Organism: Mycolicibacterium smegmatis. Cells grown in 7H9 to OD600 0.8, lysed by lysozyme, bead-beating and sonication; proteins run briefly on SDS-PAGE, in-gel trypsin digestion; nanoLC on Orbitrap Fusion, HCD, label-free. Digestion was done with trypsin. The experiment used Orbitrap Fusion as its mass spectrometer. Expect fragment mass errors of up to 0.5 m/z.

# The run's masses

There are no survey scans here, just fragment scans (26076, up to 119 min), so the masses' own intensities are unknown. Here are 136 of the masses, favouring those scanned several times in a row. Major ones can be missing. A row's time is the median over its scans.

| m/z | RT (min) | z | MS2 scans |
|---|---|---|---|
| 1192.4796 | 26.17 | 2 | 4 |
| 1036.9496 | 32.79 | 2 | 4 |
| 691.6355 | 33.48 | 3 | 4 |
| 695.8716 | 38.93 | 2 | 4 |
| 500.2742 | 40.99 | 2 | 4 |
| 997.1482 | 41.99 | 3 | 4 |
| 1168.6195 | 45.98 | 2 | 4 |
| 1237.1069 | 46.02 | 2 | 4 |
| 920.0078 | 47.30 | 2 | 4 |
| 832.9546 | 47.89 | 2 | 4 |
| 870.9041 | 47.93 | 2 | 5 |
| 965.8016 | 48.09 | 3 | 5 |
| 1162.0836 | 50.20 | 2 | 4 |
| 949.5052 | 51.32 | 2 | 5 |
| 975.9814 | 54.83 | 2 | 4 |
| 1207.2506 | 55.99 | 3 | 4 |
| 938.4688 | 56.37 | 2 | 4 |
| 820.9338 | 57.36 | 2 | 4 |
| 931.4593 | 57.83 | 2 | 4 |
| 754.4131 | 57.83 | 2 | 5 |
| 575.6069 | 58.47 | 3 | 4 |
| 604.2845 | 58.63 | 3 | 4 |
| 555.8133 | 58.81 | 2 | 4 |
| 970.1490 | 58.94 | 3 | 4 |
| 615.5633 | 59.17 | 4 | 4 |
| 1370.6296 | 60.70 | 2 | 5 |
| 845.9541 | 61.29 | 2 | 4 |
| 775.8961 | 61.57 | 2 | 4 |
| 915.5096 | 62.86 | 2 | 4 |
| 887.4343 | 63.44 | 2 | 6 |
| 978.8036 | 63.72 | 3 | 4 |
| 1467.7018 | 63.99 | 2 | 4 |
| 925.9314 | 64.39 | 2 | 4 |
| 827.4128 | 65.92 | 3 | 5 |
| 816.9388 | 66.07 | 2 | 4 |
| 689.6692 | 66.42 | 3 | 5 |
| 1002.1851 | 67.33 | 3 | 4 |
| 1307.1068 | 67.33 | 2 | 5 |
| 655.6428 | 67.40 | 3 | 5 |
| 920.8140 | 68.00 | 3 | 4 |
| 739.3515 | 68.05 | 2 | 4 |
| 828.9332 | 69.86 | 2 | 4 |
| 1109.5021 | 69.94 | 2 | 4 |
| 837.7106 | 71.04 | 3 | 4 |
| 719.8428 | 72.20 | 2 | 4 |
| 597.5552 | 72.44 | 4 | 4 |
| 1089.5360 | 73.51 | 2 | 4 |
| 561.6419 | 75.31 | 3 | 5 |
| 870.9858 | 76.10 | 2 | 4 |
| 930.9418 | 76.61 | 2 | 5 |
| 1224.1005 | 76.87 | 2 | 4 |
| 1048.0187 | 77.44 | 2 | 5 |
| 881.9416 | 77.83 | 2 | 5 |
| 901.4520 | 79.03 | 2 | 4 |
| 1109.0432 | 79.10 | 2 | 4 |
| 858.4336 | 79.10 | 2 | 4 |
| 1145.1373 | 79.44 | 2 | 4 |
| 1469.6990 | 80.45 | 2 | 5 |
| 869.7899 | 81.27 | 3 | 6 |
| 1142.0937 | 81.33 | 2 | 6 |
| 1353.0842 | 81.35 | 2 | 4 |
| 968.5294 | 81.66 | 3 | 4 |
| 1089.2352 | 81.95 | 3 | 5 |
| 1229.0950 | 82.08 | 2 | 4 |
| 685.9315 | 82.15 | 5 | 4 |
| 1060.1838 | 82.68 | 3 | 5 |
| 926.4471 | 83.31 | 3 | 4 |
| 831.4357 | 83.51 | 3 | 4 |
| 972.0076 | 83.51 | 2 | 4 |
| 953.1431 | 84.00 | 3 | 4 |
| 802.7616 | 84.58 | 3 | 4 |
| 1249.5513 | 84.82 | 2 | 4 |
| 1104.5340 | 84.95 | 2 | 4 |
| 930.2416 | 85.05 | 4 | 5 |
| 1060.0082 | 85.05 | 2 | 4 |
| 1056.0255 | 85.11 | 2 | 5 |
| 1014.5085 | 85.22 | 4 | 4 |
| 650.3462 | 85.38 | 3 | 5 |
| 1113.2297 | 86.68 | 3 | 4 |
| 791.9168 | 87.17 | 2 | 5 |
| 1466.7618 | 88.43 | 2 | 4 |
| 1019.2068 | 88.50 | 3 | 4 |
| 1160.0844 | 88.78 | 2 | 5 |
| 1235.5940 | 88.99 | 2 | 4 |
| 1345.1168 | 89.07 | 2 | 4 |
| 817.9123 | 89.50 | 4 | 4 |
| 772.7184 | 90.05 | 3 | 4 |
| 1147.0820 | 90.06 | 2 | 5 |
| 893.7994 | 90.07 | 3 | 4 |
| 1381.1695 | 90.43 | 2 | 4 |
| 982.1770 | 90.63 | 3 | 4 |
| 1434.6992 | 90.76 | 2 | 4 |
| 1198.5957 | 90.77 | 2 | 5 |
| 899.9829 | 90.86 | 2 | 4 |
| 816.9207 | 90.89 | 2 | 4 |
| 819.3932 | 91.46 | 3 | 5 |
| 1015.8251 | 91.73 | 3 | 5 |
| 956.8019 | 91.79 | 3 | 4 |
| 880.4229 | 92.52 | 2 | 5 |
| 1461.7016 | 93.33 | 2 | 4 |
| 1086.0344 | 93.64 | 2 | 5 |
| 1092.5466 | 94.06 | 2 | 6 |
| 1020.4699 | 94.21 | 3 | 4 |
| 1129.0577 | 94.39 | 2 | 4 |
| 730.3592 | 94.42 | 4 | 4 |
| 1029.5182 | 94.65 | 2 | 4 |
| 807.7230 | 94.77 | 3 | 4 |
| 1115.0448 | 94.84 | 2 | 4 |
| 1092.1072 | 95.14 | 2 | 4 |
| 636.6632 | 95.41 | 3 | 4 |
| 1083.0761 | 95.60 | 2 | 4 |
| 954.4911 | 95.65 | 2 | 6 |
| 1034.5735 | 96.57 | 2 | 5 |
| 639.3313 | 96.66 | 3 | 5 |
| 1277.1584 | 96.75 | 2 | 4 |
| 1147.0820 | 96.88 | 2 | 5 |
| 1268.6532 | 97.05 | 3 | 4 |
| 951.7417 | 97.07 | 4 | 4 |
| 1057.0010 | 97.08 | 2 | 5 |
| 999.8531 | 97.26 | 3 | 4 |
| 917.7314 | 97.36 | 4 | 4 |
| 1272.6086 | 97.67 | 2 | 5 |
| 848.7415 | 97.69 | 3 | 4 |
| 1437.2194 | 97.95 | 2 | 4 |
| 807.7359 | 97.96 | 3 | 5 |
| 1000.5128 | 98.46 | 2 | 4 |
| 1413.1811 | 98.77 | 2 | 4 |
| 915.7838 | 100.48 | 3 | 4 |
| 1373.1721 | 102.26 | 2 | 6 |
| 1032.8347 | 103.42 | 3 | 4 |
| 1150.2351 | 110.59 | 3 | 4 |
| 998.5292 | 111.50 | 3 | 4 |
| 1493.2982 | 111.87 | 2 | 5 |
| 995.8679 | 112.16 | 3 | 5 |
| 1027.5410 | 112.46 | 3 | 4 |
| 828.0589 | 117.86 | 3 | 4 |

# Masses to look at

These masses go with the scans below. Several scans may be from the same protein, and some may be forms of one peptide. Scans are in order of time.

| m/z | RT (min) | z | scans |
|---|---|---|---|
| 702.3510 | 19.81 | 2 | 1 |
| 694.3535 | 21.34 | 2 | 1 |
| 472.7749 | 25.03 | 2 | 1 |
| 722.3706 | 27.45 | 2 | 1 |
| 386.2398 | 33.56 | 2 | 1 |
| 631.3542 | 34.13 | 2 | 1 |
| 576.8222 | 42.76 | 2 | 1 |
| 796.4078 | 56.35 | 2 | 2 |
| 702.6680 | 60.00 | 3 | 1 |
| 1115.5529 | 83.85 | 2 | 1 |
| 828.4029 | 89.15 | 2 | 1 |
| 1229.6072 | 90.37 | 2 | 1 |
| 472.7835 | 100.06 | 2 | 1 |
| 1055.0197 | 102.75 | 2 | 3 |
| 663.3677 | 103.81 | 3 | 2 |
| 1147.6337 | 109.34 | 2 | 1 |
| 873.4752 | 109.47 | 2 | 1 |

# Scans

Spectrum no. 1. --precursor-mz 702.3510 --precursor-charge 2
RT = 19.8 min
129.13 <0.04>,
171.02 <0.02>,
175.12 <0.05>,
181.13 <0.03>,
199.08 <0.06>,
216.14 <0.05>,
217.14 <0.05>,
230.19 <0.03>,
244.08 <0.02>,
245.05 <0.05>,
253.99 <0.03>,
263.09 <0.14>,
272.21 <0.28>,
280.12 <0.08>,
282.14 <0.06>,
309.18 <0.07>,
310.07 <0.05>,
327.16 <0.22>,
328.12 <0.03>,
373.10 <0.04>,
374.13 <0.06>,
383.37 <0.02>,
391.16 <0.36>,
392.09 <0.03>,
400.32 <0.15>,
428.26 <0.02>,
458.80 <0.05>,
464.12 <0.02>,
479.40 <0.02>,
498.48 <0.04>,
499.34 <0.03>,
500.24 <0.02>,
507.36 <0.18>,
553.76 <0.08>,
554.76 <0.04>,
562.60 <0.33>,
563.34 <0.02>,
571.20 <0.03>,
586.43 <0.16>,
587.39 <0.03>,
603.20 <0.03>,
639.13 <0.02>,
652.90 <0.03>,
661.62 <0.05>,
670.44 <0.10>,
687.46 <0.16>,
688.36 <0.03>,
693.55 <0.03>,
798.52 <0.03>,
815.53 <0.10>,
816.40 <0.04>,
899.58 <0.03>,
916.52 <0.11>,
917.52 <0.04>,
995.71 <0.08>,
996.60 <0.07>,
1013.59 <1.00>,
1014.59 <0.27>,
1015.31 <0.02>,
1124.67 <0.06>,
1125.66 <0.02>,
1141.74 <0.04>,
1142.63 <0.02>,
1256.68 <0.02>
Best candidate: M(+15.99)DQPTQTSVKPR 0.99
Protein: 3-isopropylmalate dehydratase large subunit (leuC, A0QUY9)
Peak identities: 1013.59: y9, 391.16: b3, 562.60: y10-H2O²⁺, 272.21: y2, 1014.59: y9 M+1, 507.36: y9²⁺, 687.46: y6, 586.43: y5, 400.32: y3, 263.09: b2, 916.52: y8, 670.44: y6-NH3, 815.53: y7, 374.13: b3-NH3, 1124.67: y10-NH3, 458.80: y8²⁺, 175.12: y1, 245.05: b2-H2O, 373.10: b3-H2O, 816.40: y7 M+1, 1141.74: y10, 917.52: y8 M+1, 499.34: y4, 587.39: y5 M+1, 392.09: b3 M+1, 688.36: y6 M+1, 571.20: b5-H2O, 693.55: p-H2O²⁺, 798.52: y7-NH3, 899.58: y8-NH3, 1125.66: y10-NH3 M+1, 383.37: y3-NH3, 1256.68: y11, 1142.63: y10 M+1

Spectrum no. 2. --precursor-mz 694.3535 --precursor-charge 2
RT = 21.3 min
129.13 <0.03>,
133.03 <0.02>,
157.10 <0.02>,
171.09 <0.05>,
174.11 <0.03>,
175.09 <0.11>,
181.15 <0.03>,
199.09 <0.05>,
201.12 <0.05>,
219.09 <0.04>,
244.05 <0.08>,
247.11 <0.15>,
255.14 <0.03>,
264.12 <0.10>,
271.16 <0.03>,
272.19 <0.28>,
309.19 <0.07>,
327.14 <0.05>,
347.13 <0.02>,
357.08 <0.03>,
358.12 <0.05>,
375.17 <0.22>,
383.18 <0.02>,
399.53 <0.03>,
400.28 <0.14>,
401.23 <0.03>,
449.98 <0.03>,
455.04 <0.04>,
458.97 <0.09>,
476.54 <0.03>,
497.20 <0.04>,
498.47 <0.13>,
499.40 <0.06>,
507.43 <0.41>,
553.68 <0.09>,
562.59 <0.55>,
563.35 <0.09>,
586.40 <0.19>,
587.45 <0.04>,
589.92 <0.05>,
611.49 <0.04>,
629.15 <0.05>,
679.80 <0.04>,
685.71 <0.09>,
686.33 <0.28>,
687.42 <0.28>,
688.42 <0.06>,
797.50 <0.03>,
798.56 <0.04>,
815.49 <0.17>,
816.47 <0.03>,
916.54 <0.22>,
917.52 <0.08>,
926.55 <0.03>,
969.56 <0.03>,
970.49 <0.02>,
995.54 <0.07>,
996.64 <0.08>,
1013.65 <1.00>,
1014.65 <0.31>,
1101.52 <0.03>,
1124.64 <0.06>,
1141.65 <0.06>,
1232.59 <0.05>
Compared with scan 1, this peptide measures about 15.99 Da lighter. The peaks in common include that scan's y5, y6, y7, y8, y8²⁺, y9, y9²⁺ and y10. Moved by the same mass: that scan's b2 to 247.11, b3 to 375.17.
Best candidate: MDQPTQTSVKPR 0.99
Protein: 3-isopropylmalate dehydratase large subunit (leuC, A0QUY9)
Peak identities: 1013.65: y9, 562.59: y10-H2O²⁺, 507.43: y9²⁺, 1014.65: y9 M+1, 687.42: y6, 686.33: p-NH3²⁺, 272.19: y2, 916.54: y8, 375.17: b3, 586.40: y5, 815.49: y7, 247.11: b2, 400.28: y3, 498.47: y9-H2O²⁺, 175.09: y1, 685.71: p-H2O²⁺, 458.97: y8²⁺, 917.52: y8 M+1, 996.64: y9-NH3, 995.54: y9-H2O, 499.40: y4, 1124.64: y10-NH3, 688.42: y6 M+1, 1141.65: y10, 358.12: b3-NH3, 219.09: a2, 798.56: y7-NH3, 587.45: y5 M+1, 401.23: y3 M+1, 357.08: b3-H2O, 797.50: y7-H2O, 255.14: y2-NH3, 816.47: y7 M+1, 383.18: y3-NH3, 157.10: y1-H2O, 347.13: a3

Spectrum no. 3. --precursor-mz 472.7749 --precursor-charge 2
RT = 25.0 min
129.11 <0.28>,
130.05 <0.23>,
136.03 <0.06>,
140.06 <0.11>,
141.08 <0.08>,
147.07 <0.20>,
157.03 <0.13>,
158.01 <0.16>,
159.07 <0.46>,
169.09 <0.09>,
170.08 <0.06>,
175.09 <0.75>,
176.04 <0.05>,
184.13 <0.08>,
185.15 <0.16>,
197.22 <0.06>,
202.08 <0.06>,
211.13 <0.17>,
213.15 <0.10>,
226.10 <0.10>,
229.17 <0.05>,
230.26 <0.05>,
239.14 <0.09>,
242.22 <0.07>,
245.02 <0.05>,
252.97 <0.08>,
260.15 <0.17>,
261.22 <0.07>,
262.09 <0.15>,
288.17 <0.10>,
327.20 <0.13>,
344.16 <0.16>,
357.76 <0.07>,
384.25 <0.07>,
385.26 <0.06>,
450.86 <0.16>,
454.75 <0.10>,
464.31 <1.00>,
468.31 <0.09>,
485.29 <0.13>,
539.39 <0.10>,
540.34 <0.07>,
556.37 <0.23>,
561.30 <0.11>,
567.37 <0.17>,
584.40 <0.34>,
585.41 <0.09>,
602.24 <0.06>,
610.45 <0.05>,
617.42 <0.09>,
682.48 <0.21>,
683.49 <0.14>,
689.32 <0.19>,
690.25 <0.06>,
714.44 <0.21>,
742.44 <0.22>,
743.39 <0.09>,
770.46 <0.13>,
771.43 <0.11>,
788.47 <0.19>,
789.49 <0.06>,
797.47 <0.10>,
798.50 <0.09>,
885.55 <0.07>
Best candidate: RVQTVWR 0.99
Protein: Polyprenyl synthetase (MSMEG_4240, A0R029)
Peak identities: 175.09: y1, 159.07: immonium W, 584.40: b5, 129.11: a1, 556.37: a5, 742.44: a6, 689.32: y5, 788.47: y6, 567.37: b5-NH3, 344.16: y2-NH3, 485.29: b4, 770.46: b6, 157.03: y1-H2O, 561.30: y4, 239.14: b2-NH3, 468.31: b4-NH3, 585.41: b5 M+1, 384.25: b3, 690.25: y5 M+1, 789.49: y6 M+1

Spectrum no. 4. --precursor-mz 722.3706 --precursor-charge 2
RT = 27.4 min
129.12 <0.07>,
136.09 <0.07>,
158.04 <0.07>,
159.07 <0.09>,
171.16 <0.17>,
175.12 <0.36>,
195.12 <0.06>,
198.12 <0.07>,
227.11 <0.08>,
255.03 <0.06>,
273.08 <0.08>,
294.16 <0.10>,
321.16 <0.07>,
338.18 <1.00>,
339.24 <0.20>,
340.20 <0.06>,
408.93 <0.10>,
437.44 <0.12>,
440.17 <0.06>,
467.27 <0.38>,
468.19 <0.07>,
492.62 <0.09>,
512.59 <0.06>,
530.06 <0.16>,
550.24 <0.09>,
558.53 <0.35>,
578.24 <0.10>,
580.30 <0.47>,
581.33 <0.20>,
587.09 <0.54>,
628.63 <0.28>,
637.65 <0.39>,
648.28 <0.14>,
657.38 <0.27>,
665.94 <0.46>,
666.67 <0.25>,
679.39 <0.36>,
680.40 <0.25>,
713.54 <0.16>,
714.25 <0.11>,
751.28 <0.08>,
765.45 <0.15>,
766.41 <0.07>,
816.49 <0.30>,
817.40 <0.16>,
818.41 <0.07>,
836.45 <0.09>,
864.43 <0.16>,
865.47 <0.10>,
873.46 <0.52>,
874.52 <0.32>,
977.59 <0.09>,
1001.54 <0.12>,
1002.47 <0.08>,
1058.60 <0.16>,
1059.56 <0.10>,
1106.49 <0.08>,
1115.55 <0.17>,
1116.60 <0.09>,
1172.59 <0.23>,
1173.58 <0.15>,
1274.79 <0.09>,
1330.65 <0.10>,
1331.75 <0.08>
Best candidate: IGTGGGQGHVIEYR 0.99
Protein: 3-isopropylmalate dehydratase large subunit (leuC, A0QUY9)
Peak identities: 338.18: y2, 587.09: y11²⁺, 873.46: y7, 580.30: y4, 665.94: y13²⁺, 637.65: y12²⁺, 467.27: y3, 679.39: y5, 175.12: y1, 558.53: y10²⁺, 874.52: y7 M+1, 816.49: y6, 1172.59: y11, 581.33: y4 M+1, 1115.55: y10, 171.16: b2, 530.06: y9²⁺, 817.40: y6 M+1, 864.43: b10, 1058.60: y9, 713.54: p-H2O²⁺, 765.45: b9, 1173.58: y11 M+1, 1001.54: y8, 437.44: y7²⁺, 1059.56: y9 M+1, 865.47: b10 M+1, 1330.65: y13, 836.45: a10, 1116.60: y10 M+1, 977.59: b11, 1331.75: y13 M+1, 1002.47: y8 M+1, 1106.49: b12, 468.19: y3 M+1, 136.09: immonium Y, 321.16: y2-NH3, 158.04: y1-NH3, 766.41: b9 M+1

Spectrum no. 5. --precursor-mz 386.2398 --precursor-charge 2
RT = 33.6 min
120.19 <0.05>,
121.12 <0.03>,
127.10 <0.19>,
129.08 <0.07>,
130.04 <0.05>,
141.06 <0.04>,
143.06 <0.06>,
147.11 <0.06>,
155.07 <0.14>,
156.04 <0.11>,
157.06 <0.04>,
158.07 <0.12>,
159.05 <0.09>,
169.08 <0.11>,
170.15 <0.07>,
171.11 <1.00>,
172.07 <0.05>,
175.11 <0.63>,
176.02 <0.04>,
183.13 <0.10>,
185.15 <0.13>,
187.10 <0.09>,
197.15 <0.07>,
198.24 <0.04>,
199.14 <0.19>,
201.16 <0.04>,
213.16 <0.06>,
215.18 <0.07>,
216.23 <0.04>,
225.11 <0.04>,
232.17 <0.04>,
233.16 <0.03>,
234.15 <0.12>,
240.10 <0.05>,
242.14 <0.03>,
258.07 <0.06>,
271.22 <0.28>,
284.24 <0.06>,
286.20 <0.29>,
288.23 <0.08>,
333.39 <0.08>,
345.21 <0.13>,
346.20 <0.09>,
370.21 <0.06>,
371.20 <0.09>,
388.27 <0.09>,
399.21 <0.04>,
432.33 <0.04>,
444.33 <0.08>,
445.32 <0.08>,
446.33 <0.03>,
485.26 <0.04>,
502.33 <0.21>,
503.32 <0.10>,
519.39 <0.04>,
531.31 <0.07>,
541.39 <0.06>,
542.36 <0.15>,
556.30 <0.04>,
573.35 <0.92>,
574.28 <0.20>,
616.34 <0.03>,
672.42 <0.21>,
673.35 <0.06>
Best candidate: VVADVLR 0.80
Protein: 3-isopropylmalate dehydratase large subunit (leuC, A0QUY9), if the peptide is right
Peak identities: 171.11: a2, 573.35: y5, 175.11: y1, 271.22: y2-NH3, 502.33: y4, 672.42: y6, 574.28: y5 M+1, 199.14: b2, 158.07: y1-NH3, 503.32: y4 M+1, 288.23: y2, 673.35: y6 M+1, 370.21: y3-NH3, 485.26: y4-NH3, 556.30: y5-NH3, 242.14: a3

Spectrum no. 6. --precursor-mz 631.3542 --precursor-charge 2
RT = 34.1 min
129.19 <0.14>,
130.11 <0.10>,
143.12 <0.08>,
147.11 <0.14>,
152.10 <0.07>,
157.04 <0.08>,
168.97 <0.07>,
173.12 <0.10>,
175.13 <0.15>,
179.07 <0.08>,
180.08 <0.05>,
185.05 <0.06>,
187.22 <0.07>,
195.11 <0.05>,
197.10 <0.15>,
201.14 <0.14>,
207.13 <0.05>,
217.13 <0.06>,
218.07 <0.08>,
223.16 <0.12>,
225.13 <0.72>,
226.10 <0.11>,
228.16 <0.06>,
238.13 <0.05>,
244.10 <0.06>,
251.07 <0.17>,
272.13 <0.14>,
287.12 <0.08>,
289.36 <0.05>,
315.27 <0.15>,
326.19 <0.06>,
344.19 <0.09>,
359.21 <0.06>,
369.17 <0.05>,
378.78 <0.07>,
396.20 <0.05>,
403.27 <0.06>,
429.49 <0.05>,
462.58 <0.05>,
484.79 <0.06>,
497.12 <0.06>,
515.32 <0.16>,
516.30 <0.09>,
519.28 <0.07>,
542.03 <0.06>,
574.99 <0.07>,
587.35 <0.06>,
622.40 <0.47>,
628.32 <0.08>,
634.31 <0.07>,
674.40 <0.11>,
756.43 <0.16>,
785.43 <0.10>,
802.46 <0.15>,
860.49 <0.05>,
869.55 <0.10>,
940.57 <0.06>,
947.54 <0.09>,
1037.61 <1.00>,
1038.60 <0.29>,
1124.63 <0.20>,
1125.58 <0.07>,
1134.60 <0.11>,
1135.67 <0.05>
Best candidate: HSPALQLGVSPR 0.99
Protein: ATPase family protein associated with various cellular activities (AAA) (MSMEG_6219, A0R5K0)
Peak identities: 1037.61: y10, 225.13: b2, 622.40: p-H2O²⁺, 1038.60: y10 M+1, 1124.63: y11, 515.32: y5, 756.43: y7, 197.10: a2, 175.13: y1, 272.13: y2, 869.55: y8, 157.04: y1-H2O, 628.32: y6, 634.31: b6, 1125.58: y11 M+1, 378.78: y7²⁺, 519.28: y10²⁺, 359.21: y3, 940.57: y9, 207.13: b2-H2O

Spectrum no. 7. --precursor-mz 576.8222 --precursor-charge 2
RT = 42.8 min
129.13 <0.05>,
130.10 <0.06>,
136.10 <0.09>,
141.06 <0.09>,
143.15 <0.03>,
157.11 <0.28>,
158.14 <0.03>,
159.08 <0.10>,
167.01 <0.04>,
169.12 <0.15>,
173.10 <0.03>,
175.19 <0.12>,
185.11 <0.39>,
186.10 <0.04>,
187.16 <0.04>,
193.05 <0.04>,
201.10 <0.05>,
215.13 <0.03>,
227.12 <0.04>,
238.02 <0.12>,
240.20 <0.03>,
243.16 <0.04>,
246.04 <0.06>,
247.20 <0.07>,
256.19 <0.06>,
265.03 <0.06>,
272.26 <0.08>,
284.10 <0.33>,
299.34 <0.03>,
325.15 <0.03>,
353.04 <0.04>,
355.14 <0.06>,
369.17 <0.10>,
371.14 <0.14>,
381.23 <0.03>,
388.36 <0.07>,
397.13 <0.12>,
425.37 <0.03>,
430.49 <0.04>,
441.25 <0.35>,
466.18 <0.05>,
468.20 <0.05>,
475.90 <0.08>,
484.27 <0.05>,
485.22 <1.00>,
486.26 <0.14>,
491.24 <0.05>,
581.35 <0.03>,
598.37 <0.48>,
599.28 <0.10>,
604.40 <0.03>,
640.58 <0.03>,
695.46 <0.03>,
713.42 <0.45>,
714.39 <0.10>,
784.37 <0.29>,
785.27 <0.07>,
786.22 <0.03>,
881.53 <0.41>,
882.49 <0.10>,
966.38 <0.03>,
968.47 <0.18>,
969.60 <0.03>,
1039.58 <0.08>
Best candidate: LASPADLPAAAR 0.99
Protein: 3-isopropylmalate dehydratase large subunit (leuC, A0QUY9)
Peak identities: 485.22: y5, 598.37: y6, 713.42: y7, 881.53: y9, 185.11: b2, 441.25: y9²⁺, 784.37: y8, 157.11: a2 or y1-H2O, 968.47: y10, 486.26: y5 M+1, 371.14: y4-NH3, 175.19: y1, 369.17: b4, 599.28: y6 M+1, 882.49: y9 M+1, 714.39: y7 M+1, 272.26: b3, 475.90: y10-H2O²⁺, 1039.58: y11, 785.27: y8 M+1, 388.36: y4, 246.04: y2, 468.20: y5-NH3, 167.01: b2-H2O, 581.35: y6-NH3, 969.60: y10 M+1, 695.46: y7-H2O

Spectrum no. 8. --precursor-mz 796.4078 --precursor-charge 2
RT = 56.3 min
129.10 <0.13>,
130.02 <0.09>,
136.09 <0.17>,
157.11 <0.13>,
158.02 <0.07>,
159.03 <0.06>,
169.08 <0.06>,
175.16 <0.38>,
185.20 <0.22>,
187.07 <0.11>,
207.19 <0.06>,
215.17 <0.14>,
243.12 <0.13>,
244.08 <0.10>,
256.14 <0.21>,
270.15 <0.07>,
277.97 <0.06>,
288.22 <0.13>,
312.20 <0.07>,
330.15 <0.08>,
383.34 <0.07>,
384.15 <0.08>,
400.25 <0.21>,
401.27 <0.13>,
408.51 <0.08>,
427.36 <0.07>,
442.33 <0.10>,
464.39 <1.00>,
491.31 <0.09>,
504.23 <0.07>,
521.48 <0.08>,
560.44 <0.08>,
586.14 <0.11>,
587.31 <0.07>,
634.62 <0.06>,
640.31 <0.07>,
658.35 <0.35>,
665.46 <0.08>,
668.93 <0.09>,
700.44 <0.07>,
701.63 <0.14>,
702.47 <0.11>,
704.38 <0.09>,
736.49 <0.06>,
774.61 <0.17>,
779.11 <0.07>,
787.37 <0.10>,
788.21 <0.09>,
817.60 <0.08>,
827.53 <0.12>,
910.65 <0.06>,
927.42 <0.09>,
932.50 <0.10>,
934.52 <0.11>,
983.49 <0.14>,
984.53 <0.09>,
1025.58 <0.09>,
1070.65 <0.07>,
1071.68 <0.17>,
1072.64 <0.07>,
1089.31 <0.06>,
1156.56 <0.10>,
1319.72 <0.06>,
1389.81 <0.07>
Best candidate: ALAYMDLRPGTPMR 0.99
Protein: 3-isopropylmalate dehydratase large subunit (leuC, A0QUY9)
Peak identities: 464.39: y8²⁺, 175.16: y1, 658.35: y6, 185.20: b2, 256.14: b3, 136.09: immonium Y, 288.22: y2-H2O, 157.11: y1-H2O or a2, 934.52: b8, 787.37: p-H2O²⁺, 1156.56: y10-NH3, 704.38: y12²⁺, 668.93: y11²⁺, 927.42: y8, 1025.58: y9-NH3, 665.46: b6, 504.23: y4, 640.31: y6-H2O, 1070.65: b10-H2O, 1319.72: y11-NH3, 910.65: y8-NH3

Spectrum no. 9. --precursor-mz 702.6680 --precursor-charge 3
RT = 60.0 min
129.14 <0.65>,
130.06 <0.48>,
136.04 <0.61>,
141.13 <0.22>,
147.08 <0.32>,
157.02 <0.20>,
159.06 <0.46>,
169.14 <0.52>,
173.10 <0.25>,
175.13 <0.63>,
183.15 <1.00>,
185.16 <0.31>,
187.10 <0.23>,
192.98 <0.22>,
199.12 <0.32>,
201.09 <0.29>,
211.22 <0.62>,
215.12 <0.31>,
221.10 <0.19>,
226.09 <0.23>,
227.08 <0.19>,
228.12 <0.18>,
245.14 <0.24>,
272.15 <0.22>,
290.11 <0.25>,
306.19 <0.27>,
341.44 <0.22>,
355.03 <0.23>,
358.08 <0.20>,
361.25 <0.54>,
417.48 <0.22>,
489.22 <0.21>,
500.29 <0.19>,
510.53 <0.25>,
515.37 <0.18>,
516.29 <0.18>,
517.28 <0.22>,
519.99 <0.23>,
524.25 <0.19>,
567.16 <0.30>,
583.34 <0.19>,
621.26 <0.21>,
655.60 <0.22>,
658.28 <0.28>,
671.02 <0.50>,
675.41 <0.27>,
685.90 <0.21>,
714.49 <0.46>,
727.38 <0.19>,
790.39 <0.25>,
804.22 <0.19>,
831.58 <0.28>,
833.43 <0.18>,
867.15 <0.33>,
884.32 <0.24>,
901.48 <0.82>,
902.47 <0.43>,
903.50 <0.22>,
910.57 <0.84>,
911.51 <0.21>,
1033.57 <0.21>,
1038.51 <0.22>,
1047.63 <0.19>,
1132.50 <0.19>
Best candidate: PLYAAYGSNMHPEQMLQR 0.99
Protein: Gamma-glutamylcyclotransferase (MSMEG_1734, A0QT68)
Peak identities: 183.15: a2, 901.48: y7, 175.13: y1, 211.22: b2, 136.04: immonium Y, 714.49: y12²⁺, 867.15: y15²⁺, 831.58: y14²⁺, 658.28: y5-NH3, 675.41: y5, 519.99: y8²⁺, 1038.51: y8, 685.90: y11²⁺, 804.22: y6, 516.29: b5

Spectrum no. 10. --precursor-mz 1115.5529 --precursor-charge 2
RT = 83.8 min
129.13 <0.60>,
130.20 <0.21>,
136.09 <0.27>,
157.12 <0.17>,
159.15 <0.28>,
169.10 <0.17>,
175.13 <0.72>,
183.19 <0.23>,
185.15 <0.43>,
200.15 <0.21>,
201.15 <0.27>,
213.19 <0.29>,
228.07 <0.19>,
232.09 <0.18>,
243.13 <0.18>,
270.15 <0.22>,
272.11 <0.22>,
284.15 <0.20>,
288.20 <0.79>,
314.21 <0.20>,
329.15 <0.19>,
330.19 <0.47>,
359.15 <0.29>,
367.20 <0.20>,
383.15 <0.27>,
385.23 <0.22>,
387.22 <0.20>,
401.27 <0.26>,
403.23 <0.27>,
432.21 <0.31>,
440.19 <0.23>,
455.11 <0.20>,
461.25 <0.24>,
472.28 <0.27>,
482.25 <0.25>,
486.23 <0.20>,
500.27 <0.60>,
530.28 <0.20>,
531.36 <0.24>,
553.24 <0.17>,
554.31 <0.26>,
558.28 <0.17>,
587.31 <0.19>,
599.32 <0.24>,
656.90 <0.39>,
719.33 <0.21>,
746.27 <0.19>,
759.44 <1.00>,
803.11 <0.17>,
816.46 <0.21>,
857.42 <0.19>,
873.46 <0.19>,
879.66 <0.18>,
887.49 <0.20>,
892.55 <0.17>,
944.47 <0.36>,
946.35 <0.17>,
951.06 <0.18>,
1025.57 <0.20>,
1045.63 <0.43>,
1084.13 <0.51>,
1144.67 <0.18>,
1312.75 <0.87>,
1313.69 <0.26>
Best candidate: DDVLGVFGDPAVTGKPSGDDLR 0.99
Protein: Polyprenyl synthetase (MSMEG_4240, A0R029)
Peak identities: 759.44: y7, 1312.75: y13, 288.20: y2, 175.13: y1, 500.27: b5, 330.19: b3, 1045.63: y10, 656.90: y13²⁺, 944.47: y9, 403.23: y3, 472.28: a5, 1313.69: y13 M+1, 482.25: b5-H2O, 599.32: b6, 385.23: y3-H2O, 270.15: y2-H2O, 816.46: y16²⁺, 887.49: y8, 746.27: b7, 951.06: y19²⁺, 1144.67: y11, 558.28: y5-NH3, 157.12: y1-H2O

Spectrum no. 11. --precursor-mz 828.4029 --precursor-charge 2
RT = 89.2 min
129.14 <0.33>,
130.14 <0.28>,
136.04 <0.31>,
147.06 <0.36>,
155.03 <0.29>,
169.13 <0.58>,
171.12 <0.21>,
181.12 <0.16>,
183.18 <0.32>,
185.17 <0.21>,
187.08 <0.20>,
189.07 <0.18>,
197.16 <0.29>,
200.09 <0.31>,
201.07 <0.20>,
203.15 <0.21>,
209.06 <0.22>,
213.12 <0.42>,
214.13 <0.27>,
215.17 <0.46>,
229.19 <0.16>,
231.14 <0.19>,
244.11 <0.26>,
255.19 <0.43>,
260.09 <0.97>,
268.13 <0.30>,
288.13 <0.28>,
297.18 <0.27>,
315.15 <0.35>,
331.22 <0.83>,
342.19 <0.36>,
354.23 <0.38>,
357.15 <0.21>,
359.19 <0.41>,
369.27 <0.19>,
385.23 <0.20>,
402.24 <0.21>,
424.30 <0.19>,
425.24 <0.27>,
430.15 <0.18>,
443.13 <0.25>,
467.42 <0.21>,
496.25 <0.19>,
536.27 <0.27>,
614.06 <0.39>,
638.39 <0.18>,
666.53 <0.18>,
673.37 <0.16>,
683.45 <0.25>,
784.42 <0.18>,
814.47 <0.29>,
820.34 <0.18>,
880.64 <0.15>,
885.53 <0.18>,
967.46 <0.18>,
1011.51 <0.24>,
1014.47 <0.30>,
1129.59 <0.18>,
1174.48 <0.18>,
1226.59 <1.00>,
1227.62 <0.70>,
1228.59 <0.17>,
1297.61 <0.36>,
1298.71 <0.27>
Best candidate: AGMVAPDETTFEFLK 0.99
Protein: 3-isopropylmalate dehydratase large subunit (leuC, A0QUY9)
Peak identities: 1226.59: y10, 260.09: b3 or y2, 1227.62: y10 M+1, 359.19: b4, 614.06: y10²⁺, 147.06: y1, 1297.61: y11, 129.14: b2, 1014.47: y8, 1298.71: y11 M+1, 536.27: y4, 683.45: y5, 443.13: y7²⁺, 402.24: a5, 1129.59: y9, 784.42: y6, 885.53: y7, 430.15: b5

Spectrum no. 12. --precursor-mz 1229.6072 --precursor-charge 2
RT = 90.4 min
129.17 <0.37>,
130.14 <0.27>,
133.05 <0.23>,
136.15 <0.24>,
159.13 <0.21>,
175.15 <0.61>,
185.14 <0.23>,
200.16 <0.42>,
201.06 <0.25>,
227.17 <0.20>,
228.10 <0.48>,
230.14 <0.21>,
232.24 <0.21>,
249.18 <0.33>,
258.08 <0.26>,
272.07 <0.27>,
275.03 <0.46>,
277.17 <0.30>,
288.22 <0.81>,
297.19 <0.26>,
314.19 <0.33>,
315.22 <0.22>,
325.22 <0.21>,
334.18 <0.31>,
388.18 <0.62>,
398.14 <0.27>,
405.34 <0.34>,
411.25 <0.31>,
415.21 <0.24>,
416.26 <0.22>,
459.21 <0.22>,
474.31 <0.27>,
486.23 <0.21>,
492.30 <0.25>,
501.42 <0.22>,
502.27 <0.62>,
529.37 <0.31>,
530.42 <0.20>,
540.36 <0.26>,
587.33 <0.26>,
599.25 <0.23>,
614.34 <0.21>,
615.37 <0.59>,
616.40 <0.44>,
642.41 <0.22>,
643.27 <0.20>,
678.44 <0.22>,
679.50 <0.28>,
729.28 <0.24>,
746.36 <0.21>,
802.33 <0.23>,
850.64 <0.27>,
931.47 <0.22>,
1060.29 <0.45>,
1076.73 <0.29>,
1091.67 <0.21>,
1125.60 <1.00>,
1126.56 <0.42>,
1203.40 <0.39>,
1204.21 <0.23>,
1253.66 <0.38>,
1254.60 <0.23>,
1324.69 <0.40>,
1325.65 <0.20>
Best candidate: YIGVMADAAEIAGAPPEYVHDLR 0.90
Protein: Gamma-glutamylcyclotransferase (MSMEG_1734, A0QT68)
Peak identities: 1125.60: y9, 288.22: y2, 175.15: y1, 1126.56: y9 M+1, 1324.69: y12, 1253.66: y11, 249.18: a2, 334.18: b3, 277.17: b2, 540.36: y4, 415.21: b4-H2O, 802.33: y6, 1254.60: y11 M+1, 931.47: y7, 1091.67: y21²⁺, 1325.65: y12 M+1

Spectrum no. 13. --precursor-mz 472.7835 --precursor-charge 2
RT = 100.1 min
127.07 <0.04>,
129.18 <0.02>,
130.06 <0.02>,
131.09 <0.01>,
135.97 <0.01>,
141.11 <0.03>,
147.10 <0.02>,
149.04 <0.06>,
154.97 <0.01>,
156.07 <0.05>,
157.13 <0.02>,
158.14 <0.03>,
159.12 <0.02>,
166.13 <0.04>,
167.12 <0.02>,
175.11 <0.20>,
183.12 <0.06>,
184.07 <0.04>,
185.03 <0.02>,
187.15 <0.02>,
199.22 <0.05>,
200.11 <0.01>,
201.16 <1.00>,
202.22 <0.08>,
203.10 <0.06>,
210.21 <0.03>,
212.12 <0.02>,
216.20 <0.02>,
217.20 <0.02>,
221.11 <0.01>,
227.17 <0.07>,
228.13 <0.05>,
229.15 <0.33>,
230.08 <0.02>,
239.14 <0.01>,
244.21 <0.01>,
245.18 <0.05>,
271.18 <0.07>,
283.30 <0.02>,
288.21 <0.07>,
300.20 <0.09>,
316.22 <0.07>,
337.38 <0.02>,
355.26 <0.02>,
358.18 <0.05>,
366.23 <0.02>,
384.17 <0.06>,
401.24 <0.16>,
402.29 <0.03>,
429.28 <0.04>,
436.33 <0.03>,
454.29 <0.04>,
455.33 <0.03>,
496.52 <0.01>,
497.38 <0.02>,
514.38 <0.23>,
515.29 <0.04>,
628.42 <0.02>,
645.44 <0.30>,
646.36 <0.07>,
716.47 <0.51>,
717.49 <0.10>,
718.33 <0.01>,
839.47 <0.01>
Best candidate: DLAMLLLR 0.99
Protein: Intracellular chorismate mutase (MSMEG_5536, A0R3N5)
Peak identities: 201.16: a2, 716.47: y6, 229.15: b2, 645.44: y5, 514.38: y4, 175.11: y1, 401.24: y3, 717.49: y6 M+1, 300.20: b3, 288.21: y2, 646.36: y5 M+1, 271.18: y2-NH3, 515.29: y4 M+1, 402.29: y3 M+1, 158.14: y1-NH3

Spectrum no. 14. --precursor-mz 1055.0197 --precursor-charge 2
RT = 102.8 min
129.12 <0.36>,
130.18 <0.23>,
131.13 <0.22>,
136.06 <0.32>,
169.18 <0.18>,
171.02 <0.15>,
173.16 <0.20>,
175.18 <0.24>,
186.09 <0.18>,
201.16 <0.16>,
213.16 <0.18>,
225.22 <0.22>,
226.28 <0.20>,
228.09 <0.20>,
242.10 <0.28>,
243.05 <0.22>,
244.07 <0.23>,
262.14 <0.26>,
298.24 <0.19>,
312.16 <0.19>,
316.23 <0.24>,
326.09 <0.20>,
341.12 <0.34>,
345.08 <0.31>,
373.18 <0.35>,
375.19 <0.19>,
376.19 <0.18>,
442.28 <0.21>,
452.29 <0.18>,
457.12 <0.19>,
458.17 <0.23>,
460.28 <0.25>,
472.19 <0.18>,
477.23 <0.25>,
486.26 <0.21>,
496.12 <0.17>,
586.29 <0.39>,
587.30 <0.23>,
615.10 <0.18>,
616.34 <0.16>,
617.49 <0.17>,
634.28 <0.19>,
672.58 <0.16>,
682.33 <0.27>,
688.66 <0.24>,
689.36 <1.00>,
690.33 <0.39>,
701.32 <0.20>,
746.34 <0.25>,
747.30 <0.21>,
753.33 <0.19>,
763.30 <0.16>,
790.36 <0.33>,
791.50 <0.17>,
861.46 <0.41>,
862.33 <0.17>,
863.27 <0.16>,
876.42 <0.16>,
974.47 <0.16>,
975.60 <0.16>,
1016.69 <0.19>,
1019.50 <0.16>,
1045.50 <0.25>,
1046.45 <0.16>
Best candidate: IQGGFLDFDAAIATPDQMAK 0.90
Protein: Large ribosomal subunit protein uL1 (rplA, A0QS46)
Peak identities: 689.36: y6, 861.46: y8, 690.33: y6 M+1, 129.12: y1-H2O, 790.36: y7, 242.10: b2, 477.23: y4, 1045.50: y10, 486.26: b5-NH3, 791.50: y7 M+1, 862.33: y8 M+1, 616.34: b6, 974.47: y9

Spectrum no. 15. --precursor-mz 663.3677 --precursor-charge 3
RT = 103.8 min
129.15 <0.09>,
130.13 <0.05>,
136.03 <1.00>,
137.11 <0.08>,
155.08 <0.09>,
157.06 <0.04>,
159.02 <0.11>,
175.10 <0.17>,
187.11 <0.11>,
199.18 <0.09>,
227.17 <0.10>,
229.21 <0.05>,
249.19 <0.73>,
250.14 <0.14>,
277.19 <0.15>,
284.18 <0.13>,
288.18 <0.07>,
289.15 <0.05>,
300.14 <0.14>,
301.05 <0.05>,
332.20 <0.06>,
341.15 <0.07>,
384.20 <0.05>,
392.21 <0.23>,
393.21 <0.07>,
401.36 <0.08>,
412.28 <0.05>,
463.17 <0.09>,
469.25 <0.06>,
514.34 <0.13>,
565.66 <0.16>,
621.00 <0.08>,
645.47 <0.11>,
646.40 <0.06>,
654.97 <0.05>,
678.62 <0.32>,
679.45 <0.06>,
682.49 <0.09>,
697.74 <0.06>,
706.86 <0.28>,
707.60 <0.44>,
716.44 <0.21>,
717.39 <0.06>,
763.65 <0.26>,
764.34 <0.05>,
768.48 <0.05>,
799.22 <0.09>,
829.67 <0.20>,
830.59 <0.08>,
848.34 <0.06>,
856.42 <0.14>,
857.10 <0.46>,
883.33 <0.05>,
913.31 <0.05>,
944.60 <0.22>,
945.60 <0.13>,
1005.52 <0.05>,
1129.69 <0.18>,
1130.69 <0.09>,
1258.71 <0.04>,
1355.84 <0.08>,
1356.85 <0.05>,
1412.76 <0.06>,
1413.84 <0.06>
Compared with scan 13, this peptide measures about 1043.53 Da heavier. Recurring here: scan 13's y1, y2, y3, y4, y5 and y6.
Best candidate: YIDALGPEGKDLAMLLLR 0.99
Protein: Intracellular chorismate mutase (MSMEG_5536, A0R3N5)
Peak identities: 136.03: immonium Y, 249.19: a2, 678.62: y12²⁺, 706.86: y13²⁺, 763.65: y14²⁺, 392.21: b3, 944.60: y8, 716.44: y6, 829.67: y7, 1129.69: y10, 175.10: y1, 565.66: y10²⁺ or y16-H2O³⁺, 277.19: b2, 856.42: y16²⁺, 945.60: y8 M+1, 514.34: y4, 645.47: y5, 1130.69: y10 M+1, 799.22: y15²⁺, 463.17: b4, 830.59: y7 M+1, 1355.84: y12, 621.00: y11-H2O²⁺, 401.36: y3, 288.18: y2, 393.21: b3 M+1, 1413.84: y13 M+1, 717.39: y6 M+1, 646.40: y5 M+1, 1412.76: y13, 913.31: y17²⁺, 1356.85: y12 M+1, 384.20: y3-NH3, 1258.71: y11, 157.06: y1-H2O

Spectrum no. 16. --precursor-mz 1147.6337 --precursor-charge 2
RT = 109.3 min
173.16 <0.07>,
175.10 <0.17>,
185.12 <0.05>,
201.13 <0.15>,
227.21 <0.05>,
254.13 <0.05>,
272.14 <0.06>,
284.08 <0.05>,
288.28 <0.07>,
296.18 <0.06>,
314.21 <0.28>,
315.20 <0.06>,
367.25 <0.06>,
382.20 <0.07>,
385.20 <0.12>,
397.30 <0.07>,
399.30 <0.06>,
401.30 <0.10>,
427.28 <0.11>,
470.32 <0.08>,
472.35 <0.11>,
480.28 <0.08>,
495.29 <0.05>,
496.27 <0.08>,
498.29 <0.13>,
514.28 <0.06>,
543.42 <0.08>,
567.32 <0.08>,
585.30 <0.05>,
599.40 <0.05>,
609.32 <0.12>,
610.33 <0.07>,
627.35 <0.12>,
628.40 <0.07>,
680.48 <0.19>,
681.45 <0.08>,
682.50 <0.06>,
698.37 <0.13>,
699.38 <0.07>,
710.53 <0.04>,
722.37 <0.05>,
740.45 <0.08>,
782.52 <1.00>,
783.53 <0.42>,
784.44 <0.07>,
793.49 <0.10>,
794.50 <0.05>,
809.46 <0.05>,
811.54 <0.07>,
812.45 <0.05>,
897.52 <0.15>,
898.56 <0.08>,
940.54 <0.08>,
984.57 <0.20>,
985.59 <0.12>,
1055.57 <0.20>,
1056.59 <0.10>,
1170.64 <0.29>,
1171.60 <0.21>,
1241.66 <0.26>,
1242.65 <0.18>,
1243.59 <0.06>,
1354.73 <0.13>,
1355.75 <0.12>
Best candidate: TVLLAEALELADASDPAAAALLR 0.99
Protein: Polyprenyl synthetase (MSMEG_4240, A0R029)
Peak identities: 782.52: y8, 783.53: y8 M+1, 1170.64: y12, 314.21: b3, 1241.66: y13, 1171.60: y12 M+1, 984.57: y10, 1055.57: y11, 680.48: b7-H2O, 1242.65: y13 M+1, 175.10: y1, 201.13: b2, 897.52: y9, 1354.73: y14, 698.37: b7, 498.29: b5, 609.32: b6-H2O, 627.35: b6, 985.59: y10 M+1, 1355.75: y14 M+1, 427.28: b4, 472.35: y4, 1056.59: y11 M+1, 401.30: y3, 793.49: b8-H2O, 470.32: a5, 480.28: b5-H2O, 940.54: b9, 543.42: y5, 681.45: b7-H2O M+1, 898.56: y9 M+1, 699.38: b7 M+1, 811.54: b8, 288.28: y2, 173.16: a2, 628.40: b6 M+1, 399.30: a4, 296.18: b3-H2O, 599.40: a6, 812.45: b8 M+1

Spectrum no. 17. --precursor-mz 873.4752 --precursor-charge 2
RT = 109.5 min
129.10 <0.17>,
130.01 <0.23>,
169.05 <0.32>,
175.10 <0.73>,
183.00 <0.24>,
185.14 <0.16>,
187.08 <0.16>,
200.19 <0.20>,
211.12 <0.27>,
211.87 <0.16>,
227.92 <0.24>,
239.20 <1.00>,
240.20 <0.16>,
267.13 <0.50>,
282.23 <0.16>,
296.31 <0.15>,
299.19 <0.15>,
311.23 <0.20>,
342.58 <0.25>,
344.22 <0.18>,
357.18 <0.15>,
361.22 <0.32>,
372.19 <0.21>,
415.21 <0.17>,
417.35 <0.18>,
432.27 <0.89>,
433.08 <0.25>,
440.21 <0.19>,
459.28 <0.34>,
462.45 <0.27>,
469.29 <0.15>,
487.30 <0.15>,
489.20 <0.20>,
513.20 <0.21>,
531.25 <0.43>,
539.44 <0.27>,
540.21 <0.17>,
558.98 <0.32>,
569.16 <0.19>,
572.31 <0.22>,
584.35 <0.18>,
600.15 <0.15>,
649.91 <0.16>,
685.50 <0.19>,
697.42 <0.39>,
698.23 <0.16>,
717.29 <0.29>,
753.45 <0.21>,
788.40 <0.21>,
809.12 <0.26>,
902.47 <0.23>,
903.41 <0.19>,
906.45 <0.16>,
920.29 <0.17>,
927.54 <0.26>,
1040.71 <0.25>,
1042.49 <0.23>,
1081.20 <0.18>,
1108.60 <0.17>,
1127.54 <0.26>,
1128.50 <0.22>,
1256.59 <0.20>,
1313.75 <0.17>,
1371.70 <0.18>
Best candidate: GAVFDESLELLNAVLR 0.99
Protein: Luciferase-like domain-containing protein (MSMEG_3544, A0QY59)
Peak identities: 175.10: y1, 1127.54: y10, 927.54: y8, 1040.71: y9, 227.92: b3, 1128.50: y10 M+1, 572.31: y5, 200.19: a3, 1256.59: y11, 440.21: y4-H2O, 685.50: y6, 1371.70: y12, 129.10: b2, 357.18: b4-H2O

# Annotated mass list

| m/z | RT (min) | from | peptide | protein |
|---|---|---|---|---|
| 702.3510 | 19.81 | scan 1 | M(+15.99)DQPTQTSVKPR | leuC |
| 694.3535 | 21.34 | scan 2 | MDQPTQTSVKPR | leuC |
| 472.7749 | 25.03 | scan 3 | RVQTVWR | Polyprenyl synthetase (A0R029) |
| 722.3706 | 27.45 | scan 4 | IGTGGGQGHVIEYR | leuC |
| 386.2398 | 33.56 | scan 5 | VVADVLR (uncertain) | leuC, if the peptide is right |
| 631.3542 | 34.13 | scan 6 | HSPALQLGVSPR | ATPase family protein associated with various cellular activities (AAA) (A0R5K0) |
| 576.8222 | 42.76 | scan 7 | LASPADLPAAAR | leuC |
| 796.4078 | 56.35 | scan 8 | ALAYMDLRPGTPMR | leuC |
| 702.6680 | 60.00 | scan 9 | PLYAAYGSNMHPEQMLQR | Gamma-glutamylcyclotransferase (A0QT68) |
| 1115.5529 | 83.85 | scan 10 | DDVLGVFGDPAVTGKPSGDDLR | Polyprenyl synthetase (A0R029) |
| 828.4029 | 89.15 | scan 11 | AGMVAPDETTFEFLK | leuC |
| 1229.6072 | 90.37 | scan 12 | YIGVMADAAEIAGAPPEYVHDLR | Gamma-glutamylcyclotransferase (A0QT68) |
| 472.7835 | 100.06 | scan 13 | DLAMLLLR | MSMEG_5536 |
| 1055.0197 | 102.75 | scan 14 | IQGGFLDFDAAIATPDQMAK | rplA |
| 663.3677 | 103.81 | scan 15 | YIDALGPEGKDLAMLLLR | MSMEG_5536 |
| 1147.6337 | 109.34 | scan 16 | TVLLAEALELADASDPAAAALLR | Polyprenyl synthetase (A0R029) |
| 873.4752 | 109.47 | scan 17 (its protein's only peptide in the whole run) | GAVFDESLELLNAVLR | Luciferase-like domain-containing protein (A0QY59) (rests on one peptide) |

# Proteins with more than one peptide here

- Scans 1, 2, 4, 7, 8 and 11: 5 peptides of 3-isopropylmalate dehydratase large subunit (leuC, A0QUY9). These scans cover residues 1-12, 205-218, 244-258, 336-349 and 473-484 of its 484 residues. Scan 5 may belong here too.
- Scans 3, 10 and 16: 3 peptides of Polyprenyl synthetase (MSMEG_4240, A0R029). These scans cover residues 164-170, 246-267 and 272-294 of its 362 residues.
- Scans 9 and 12: 2 peptides of Gamma-glutamylcyclotransferase (MSMEG_1734, A0QT68). These scans cover residues 2-19 and 124-146 of its 155 residues.
- Scans 13 and 15: 2 peptides of Intracellular chorismate mutase (MSMEG_5536, A0R3N5). These scans cover residues 79-96 of its 104 residues.